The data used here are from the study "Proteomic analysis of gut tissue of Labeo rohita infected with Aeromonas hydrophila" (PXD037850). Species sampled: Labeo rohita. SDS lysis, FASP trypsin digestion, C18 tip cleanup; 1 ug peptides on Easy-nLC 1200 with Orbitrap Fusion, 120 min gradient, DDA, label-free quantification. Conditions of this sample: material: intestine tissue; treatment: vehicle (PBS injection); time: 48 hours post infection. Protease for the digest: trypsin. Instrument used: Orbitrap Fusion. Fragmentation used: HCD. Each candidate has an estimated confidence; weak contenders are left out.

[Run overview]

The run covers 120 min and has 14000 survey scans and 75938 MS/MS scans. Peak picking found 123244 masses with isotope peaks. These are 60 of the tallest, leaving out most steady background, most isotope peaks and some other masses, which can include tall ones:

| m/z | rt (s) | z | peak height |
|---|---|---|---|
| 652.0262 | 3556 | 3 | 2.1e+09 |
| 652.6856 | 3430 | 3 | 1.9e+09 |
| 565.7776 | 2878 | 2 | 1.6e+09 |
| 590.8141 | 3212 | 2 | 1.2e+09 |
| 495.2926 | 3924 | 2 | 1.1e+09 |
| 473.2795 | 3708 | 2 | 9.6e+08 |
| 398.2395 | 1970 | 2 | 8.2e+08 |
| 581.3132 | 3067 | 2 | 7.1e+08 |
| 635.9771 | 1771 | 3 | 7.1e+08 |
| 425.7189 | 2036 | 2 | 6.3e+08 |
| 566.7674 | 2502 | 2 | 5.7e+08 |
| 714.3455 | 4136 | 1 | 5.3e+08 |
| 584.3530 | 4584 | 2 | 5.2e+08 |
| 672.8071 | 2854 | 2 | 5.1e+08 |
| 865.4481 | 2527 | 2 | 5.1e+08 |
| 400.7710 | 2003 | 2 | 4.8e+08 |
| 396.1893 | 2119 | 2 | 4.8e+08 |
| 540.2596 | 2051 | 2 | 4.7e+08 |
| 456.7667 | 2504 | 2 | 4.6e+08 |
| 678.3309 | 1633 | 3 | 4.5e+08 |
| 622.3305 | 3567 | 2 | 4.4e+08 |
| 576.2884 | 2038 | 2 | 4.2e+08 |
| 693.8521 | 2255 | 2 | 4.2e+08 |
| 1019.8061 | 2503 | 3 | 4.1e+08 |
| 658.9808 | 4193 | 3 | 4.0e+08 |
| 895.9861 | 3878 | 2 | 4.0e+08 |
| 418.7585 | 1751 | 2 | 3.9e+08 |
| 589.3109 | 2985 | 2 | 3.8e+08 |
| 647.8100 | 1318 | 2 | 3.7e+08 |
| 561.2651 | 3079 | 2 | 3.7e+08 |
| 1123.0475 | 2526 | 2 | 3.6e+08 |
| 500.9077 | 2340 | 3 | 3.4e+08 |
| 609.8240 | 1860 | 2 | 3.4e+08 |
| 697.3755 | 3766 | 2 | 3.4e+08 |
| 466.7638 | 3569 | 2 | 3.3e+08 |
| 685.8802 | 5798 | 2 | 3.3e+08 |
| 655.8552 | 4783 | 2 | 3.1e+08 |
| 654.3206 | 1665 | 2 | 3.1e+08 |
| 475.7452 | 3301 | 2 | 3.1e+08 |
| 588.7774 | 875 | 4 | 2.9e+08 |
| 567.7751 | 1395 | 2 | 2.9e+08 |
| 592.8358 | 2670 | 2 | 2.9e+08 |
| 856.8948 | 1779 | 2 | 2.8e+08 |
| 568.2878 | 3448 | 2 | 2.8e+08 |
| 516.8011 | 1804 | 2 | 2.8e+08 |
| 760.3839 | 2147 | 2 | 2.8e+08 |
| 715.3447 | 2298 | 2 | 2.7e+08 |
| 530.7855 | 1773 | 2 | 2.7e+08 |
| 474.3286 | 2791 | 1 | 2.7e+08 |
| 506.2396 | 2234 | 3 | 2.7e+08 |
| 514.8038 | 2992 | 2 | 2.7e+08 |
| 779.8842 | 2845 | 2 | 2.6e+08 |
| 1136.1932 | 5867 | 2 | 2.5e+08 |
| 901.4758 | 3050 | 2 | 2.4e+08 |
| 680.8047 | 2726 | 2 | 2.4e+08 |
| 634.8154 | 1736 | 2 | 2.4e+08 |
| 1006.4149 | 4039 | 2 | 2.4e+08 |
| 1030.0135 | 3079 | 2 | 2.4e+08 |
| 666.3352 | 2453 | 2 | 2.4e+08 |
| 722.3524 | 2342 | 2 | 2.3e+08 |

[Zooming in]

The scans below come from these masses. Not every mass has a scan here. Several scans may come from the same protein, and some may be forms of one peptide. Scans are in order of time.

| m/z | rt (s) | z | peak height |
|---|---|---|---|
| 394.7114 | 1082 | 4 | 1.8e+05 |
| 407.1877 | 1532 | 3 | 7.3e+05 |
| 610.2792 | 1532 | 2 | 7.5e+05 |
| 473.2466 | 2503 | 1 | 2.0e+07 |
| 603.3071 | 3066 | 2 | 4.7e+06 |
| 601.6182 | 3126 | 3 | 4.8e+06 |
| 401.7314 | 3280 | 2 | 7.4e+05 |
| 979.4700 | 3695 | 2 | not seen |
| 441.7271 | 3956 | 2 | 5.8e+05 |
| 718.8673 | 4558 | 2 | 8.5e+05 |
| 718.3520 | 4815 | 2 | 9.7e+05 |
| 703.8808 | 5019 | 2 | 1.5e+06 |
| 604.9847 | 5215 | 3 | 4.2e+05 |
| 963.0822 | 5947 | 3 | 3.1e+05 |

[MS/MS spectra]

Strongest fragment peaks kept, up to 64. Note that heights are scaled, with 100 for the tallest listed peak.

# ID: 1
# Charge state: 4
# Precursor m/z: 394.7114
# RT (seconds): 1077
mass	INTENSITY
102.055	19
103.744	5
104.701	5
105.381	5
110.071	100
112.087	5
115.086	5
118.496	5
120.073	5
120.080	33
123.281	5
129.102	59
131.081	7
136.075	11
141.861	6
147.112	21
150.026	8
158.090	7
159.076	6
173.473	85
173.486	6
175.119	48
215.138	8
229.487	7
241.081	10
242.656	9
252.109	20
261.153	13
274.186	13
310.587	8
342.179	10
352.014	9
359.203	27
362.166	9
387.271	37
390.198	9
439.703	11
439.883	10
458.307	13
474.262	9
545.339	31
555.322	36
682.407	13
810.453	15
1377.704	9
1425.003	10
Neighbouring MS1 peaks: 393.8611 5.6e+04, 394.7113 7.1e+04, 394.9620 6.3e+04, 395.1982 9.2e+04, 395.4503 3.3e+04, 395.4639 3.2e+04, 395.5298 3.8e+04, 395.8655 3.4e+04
Best match: KLEEEHGAHSALVR
Confidence in the match: 99%
Protein: Syntaxin-11-like protein (ROHU_015277, A0A498NQ19)
Fragment annotation:
immonium H	110.071
y1	175.119
y3	387.271
y5	545.339
immonium E	102.055
y8	810.453
y2	274.186
y6	682.407
y4	458.307
y9²⁺	474.262
y1-NH3	158.090
immonium R-NH3	112.087

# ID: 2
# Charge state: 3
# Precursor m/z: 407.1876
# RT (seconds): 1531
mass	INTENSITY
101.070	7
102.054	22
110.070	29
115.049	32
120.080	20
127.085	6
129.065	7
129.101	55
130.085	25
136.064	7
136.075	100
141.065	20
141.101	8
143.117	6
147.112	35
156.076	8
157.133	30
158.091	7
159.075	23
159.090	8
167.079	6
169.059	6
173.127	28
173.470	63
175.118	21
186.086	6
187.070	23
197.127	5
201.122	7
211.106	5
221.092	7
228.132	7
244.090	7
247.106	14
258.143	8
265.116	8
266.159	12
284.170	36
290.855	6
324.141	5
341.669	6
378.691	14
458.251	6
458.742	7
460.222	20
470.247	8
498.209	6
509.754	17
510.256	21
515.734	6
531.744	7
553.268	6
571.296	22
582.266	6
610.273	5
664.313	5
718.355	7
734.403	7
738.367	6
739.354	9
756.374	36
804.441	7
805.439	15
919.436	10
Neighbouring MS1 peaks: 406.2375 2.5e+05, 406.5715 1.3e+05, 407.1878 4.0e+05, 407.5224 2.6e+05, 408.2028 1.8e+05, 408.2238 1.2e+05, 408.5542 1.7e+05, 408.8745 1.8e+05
Best match: GGGEYGQTWHK
Confidence in the match: 99%
Protein: Prolyl endopeptidase (ROHU_020787, A0A498MWM1)
Fragment annotation:
immonium Y	136.075
y1-H2O	129.101
y2	284.170
y6	756.374
y1	147.112
b2	115.049
immonium H	110.070
y1-NH3	130.085
int GE-CO	159.075
int GE	187.070
immonium E	102.054
y4	571.296
y7²⁺	460.222
y6²⁺	378.691
y2-H2O	266.159
y7	919.436
y6-NH3	739.354
immonium W	159.090
y3	470.247
int GQ-CO	158.091
immonium Q	101.070
int YG	221.092
int GGE	244.090
y5-NH3²⁺	341.669
y8-H2O²⁺	515.734
int GQ	186.086
int GE-H2O	169.059
y6-H2O	738.367
prec²⁺	610.273
int WH	324.141

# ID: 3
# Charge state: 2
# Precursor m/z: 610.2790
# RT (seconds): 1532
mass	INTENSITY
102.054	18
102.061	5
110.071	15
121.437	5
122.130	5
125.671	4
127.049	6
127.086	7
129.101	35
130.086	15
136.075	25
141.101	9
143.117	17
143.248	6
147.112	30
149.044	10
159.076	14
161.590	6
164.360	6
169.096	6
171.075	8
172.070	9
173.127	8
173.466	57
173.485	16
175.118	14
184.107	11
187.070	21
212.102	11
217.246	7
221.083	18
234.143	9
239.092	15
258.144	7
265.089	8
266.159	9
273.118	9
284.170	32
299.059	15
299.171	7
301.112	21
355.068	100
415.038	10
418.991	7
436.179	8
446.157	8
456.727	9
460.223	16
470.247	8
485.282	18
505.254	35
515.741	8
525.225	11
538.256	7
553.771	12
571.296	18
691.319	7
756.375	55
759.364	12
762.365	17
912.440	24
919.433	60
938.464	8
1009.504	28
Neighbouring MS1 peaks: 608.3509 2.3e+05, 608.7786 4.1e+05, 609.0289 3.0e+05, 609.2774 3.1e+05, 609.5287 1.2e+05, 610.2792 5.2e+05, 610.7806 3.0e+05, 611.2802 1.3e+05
The same neutral mass as scan 2, in a different charge state and at about the same time. Recurring here: that scan's y1, y2, y3, y4, y6, y7 and y7²⁺.
Best match: GGGEYGQTWHK
Confidence in the match: 99%
Protein: Prolyl endopeptidase (ROHU_020787, A0A498MWM1)
Fragment annotation:
y7	919.433
y6	756.375
y1-H2O	129.101
y2	284.170
y1	147.112
immonium Y	136.075
b4	301.112
immonium E	102.054
y4	571.296
y7²⁺	460.223
immonium H	110.071
y1-NH3	130.086
b3	172.070
a4	273.118
y2-H2O	266.159
y3	470.247
b5-H2O	446.157
y8-H2O²⁺	515.741

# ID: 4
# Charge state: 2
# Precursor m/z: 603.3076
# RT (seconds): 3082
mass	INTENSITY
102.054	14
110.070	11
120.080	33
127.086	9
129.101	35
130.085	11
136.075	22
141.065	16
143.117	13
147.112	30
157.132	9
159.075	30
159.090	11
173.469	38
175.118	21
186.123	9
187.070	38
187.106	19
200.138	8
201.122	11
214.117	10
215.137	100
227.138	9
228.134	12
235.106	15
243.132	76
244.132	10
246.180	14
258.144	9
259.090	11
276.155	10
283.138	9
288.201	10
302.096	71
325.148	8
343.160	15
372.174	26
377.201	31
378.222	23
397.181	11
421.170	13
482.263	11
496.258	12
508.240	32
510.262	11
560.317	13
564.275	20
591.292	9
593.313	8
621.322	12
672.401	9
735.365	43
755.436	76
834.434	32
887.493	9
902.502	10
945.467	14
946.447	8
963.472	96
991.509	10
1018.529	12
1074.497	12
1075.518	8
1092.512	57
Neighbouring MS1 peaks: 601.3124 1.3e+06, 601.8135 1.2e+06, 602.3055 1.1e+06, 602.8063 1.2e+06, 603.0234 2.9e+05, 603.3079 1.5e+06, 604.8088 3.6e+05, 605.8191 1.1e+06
Best match: IEEVNIMTEK
Confidence in the match: 99%
Protein: Gastrula zinc finger-like isoform X6 (ROHU_029962, A0A498M1I6)
Fragment annotation:
a2	215.137
y8	963.472
b2	243.132
y9	1092.512
y6	735.365
y1-H2O	129.101
y7	834.434
y4	508.240
y3	377.201
y1	147.112
b3	372.174
int EVN	343.160
y8-H2O	945.467
immonium E	102.054
y5	621.322
y9-H2O	1074.497
int NI	228.134
y1-NH3	130.085
int EE	259.090
y2	276.155
int VN	214.117
y2-H2O	258.144
int VN-CO	186.123
int NI-CO	200.138
y8-NH3	946.447
int EVN-H2O	325.148

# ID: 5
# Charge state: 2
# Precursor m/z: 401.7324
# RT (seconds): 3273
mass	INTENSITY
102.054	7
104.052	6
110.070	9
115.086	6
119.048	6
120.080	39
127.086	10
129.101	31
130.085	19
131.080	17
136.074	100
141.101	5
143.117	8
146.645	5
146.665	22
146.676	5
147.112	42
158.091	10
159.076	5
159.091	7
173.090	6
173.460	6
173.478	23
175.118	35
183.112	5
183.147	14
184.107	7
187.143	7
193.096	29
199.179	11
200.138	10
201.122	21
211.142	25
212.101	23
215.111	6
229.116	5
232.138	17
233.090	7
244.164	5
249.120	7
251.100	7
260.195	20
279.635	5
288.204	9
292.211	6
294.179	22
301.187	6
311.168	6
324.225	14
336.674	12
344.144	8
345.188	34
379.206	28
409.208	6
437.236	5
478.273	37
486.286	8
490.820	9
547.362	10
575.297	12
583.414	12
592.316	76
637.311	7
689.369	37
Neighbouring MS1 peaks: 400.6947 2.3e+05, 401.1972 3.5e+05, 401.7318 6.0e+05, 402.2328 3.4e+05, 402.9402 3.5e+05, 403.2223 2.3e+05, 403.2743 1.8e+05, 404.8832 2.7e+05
Best match: LPNVFGR
Confidence in the match: 99%
Protein: Sorting and assembly machinery component 50-like protein (ROHU_007203, A0A498LMW5)
Fragment annotation:
y5	592.316
immonium F	120.080
y4	478.273
y6	689.369
y1	175.118
y6²⁺	345.188
y3	379.206
b2	211.142
y2	232.138
a2	183.147
y6-NH3²⁺	336.674
y1-NH3	158.091
int PNV	311.168
y2-NH3	215.111

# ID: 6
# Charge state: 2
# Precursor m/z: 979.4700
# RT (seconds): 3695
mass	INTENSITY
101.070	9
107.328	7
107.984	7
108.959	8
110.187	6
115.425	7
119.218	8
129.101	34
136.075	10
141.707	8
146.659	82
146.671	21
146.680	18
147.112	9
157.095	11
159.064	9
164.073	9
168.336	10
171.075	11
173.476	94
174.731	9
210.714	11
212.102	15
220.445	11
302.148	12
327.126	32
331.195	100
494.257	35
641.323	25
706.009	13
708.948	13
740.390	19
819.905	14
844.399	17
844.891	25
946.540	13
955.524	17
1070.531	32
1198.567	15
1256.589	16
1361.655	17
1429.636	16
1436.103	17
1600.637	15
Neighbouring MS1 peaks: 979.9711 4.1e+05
Best match: GVNPNDYQTTQVFYPSK
Confidence in the match: 99%
Protein: Prolyl endopeptidase (ROHU_020787, A0A498MWM1)
Fragment annotation:
y3	331.195
y4	494.257
a2	129.101
int PND	327.126
y9	1070.531
y5	641.323
y6	740.390
y11	1361.655
y14²⁺	844.399
b2	157.095
immonium Y	136.075
y1	147.112
immonium Q	101.070

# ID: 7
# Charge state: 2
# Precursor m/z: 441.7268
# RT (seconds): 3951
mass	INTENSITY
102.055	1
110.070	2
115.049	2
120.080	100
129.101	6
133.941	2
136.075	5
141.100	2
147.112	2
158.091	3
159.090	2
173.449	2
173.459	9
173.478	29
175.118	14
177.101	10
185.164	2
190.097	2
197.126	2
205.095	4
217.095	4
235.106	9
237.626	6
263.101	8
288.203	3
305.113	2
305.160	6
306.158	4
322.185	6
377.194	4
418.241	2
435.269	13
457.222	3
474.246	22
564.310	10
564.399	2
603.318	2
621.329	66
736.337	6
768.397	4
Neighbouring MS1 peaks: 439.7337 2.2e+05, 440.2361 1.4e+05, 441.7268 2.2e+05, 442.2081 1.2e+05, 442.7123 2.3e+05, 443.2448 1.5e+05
Best match: GGFGELFR
Confidence in the match: 99%
Protein: Sorting and assembly machinery component 50-like protein (ROHU_007203, A0A498LMW5)
Fragment annotation:
immonium F	120.080
y5	621.329
y1	175.118
y3	435.269
int GF-CO	177.101
y4	564.310
y2	322.185
y2-NH3	305.160
int GF	205.095
y6	768.397
y1-NH3	158.091
b2	115.049
y3-NH3	418.241
y5-H2O	603.318
immonium E	102.055

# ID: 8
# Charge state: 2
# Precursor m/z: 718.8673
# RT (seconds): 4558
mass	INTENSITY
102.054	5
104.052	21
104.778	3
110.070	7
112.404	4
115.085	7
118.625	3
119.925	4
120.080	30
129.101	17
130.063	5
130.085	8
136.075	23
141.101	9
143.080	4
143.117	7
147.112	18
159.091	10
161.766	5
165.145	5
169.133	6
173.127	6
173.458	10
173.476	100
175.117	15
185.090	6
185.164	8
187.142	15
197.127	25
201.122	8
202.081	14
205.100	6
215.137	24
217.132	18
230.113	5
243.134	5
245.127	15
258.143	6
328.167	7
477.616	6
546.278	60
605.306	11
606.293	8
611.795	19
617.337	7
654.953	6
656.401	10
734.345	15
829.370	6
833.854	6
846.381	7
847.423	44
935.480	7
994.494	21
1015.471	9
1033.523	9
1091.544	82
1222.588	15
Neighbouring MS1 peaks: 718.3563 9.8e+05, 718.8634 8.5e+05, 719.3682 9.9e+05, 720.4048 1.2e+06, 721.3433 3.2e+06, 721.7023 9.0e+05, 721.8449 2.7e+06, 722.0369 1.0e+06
Best match: LTMPFLEQC[Carbamidomethyl]AVK
Confidence in the match: 99%
Protein: Prolyl endopeptidase (ROHU_020787, A0A498MWM1)
Fragment annotation:
y9	1091.544
y9²⁺	546.278
y7	847.423
immonium F	120.080
b2-H2O	197.127
b2	215.137
y8	994.494
immonium M	104.052
y10²⁺	611.795
int PF-CO	217.132
y1	147.112
y1-H2O	129.101
int PF	245.127
y6	734.345
a2	187.142
y10	1222.588
y5	605.306
y1-NH3	130.085
b3-H2O	328.167
int LE	243.134
immonium E	102.054

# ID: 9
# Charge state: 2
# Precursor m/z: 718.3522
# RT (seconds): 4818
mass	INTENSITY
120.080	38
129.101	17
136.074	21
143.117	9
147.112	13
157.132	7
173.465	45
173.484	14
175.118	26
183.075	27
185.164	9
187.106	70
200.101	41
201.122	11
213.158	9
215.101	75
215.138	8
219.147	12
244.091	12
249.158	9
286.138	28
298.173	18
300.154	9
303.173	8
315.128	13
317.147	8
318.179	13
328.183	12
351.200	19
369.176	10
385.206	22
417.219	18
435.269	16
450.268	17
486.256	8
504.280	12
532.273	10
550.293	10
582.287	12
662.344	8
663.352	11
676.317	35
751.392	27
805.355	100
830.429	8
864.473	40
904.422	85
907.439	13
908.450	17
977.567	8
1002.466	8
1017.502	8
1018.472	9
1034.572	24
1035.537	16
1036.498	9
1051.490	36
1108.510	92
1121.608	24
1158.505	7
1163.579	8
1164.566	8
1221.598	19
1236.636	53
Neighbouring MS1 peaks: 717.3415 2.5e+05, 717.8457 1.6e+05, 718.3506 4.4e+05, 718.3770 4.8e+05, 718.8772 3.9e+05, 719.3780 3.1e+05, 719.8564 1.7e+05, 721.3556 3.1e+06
Best match: DVLGFVEC[Carbamidomethyl]VNQR
Confidence in the match: 99%
Protein: Prolyl endopeptidase (ROHU_020787, A0A498MWM1)
Fragment annotation:
y6	805.355
y9	1108.510
y7	904.422
b2	215.101
a2	187.106
immonium F	120.080
y8	1051.490
y5	676.317
y1	175.118
b4	385.206
y10	1221.598
y3	417.219
int LGF	318.179
b3	328.183
a5	504.280
b5	532.273
int VL-CO	185.164
int VL	213.158
y2	303.173
Likely also present: AQDSGLLSDVVGFK (2+), giving y1 147.112, b2 200.101, b3 315.128, y3 351.200, y4 450.268, y7 751.392, y8 864.473, y11 1121.608, y12 1236.636

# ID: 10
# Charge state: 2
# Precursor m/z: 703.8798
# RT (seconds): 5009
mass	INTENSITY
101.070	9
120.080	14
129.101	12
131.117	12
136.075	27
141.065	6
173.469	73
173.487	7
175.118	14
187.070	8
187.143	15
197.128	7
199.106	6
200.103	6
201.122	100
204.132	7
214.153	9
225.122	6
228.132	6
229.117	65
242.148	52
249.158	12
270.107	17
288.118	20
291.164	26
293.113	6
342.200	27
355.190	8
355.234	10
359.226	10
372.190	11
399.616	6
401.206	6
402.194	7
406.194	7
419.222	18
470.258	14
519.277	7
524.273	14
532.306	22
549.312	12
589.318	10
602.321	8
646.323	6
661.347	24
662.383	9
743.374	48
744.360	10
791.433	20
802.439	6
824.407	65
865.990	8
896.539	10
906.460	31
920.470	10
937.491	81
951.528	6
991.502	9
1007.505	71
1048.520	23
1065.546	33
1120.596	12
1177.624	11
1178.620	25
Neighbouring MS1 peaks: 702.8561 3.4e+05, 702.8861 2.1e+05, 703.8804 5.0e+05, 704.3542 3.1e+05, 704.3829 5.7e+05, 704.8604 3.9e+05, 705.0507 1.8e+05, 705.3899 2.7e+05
Best match: DILQLYELQSGK
Confidence in the match: 99%
Protein: Prolyl endopeptidase (ROHU_020787, A0A498MWM1)
Fragment annotation:
a2	201.122
y8	937.491
y7	824.407
b2	229.117
int LQ	242.148
y9	1065.546
b3	342.200
immonium Y	136.075
y3	291.164
y6	661.347
y9-NH3	1048.520
y5	532.306
y4	419.222
y9-H2O²⁺	524.273
b4	470.258
y1-H2O	129.101
y8-NH3	920.470
int ILQ	355.234
immonium Q	101.070
int LQ-CO	214.153
int LYE	406.194
y4-NH3	402.194
y2	204.132
int LYEL	519.277
int YE	293.113
Likely also present: ADTLTDEINFLR (2+), giving y1 175.118, b2 187.070, b3 288.118, y4 549.312, y6 791.433, y7 906.460, y8 1007.505, y9 1120.596

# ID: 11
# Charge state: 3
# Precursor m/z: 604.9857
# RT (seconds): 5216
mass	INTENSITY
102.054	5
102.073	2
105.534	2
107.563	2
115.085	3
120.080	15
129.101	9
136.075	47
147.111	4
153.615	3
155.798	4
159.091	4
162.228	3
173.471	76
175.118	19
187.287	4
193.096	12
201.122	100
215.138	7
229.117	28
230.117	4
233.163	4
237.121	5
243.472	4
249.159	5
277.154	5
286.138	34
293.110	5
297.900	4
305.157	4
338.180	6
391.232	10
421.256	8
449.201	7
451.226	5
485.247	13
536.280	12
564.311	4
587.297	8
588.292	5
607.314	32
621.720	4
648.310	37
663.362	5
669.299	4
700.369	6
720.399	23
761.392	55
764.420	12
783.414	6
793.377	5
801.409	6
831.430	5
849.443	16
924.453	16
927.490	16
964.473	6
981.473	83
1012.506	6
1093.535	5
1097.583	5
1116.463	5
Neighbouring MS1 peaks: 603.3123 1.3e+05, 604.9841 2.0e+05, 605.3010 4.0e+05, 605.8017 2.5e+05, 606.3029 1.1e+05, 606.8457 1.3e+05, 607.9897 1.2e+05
Best match: TKEDILTYEIADVFR
Confidence in the match: 99%
Protein: Sorting and assembly machinery component 50-like protein (ROHU_007203, A0A498LMW5)
Fragment annotation:
immonium Y	136.075
y5	607.314
y6	720.399
y1	175.118
y7	849.443
immonium F	120.080
y4	536.280
b5	587.297
y3	421.256
y8	1012.506
b7-H2O	783.414
y7-H2O	831.430
immonium E	102.054
b9	1093.535
y2-NH3	305.157
Likely also present: DLGYLYFYR (2+), giving b2 229.117, b3 286.138, y2 338.180, b4 449.201, y3 485.247, y4 648.310, y5 761.392, y6 924.453, y7 981.473

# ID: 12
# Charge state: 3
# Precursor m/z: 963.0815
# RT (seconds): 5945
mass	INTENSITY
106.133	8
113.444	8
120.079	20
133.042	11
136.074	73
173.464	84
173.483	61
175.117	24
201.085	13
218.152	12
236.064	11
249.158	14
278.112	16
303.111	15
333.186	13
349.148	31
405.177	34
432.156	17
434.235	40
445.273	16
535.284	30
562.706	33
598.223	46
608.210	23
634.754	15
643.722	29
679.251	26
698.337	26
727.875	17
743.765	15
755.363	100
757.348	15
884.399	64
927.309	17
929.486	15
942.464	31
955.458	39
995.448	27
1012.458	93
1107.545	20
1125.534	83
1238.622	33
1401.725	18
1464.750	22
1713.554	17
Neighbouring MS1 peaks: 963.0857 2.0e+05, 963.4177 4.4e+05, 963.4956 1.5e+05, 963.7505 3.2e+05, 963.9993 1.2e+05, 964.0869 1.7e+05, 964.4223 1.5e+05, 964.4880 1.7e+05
Best match: QNC[Carbamidomethyl]FDDFQC[Carbamidomethyl]AAEYLIQEGYTTASR
Confidence in the match: 90%
Protein: Prolyl endopeptidase (ROHU_020787, A0A498MWM1)
Fragment annotation:
y7	755.363
y9	1012.458
y10	1125.534
immonium Y	136.074
y8	884.399
y4	434.235
y11	1238.622
y5	535.284
y9-NH3	995.448
y6	698.337
y1	175.117
immonium F	120.079
y10-H2O	1107.545
b7	927.309
y13-NH3²⁺	757.348
int C[Carbamidomethyl]AA	303.111
y3	333.186
int AE	201.085
immonium C(cam)	133.042

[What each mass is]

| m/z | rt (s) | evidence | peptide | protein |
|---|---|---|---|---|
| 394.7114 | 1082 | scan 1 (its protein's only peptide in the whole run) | KLEEEHGAHSALVR | Syntaxin-11-like protein (A0A498NQ19) (rests on one peptide) |
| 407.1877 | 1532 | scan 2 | GGGEYGQTWHK | Prolyl endopeptidase (A0A498MWM1) |
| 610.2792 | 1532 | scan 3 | GGGEYGQTWHK | Prolyl endopeptidase (A0A498MWM1) |
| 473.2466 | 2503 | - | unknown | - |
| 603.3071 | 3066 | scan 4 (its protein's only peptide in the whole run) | IEEVNIMTEK | Gastrula zinc finger-like isoform X6 (A0A498M1I6) (rests on one peptide) |
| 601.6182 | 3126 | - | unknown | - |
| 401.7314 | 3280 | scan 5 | LPNVFGR | Sorting and assembly machinery component 50-like protein (A0A498LMW5) |
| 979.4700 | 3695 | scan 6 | GVNPNDYQTTQVFYPSK | Prolyl endopeptidase (A0A498MWM1) |
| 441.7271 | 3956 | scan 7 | GGFGELFR | Sorting and assembly machinery component 50-like protein (A0A498LMW5) |
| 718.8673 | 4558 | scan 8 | LTMPFLEQC[Carbamidomethyl]AVK | Prolyl endopeptidase (A0A498MWM1) |
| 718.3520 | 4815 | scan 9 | DVLGFVEC[Carbamidomethyl]VNQR | Prolyl endopeptidase (A0A498MWM1) |
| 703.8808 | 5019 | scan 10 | DILQLYELQSGK | Prolyl endopeptidase (A0A498MWM1) |
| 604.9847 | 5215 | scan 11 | TKEDILTYEIADVFR | Sorting and assembly machinery component 50-like protein (A0A498LMW5) |
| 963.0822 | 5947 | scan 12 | QNC[Carbamidomethyl]FDDFQC[Carbamidomethyl]AAEYLIQEGYTTASR | Prolyl endopeptidase (A0A498MWM1) |

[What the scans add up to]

- Scans 2, 3, 6, 8, 9, 10 and 12: 6 peptides of Prolyl endopeptidase (ROHU_020787, A0A498MWM1). These scans cover residues 42-53, 329-340, 352-363, 422-438, 499-509 and 517-540 of its 703 residues.
- Scans 5, 7 and 11: 3 peptides of Sorting and assembly machinery component 50-like protein (ROHU_007203, A0A498LMW5). These scans cover residues 58-72, 149-155 and 342-349 of its 426 residues.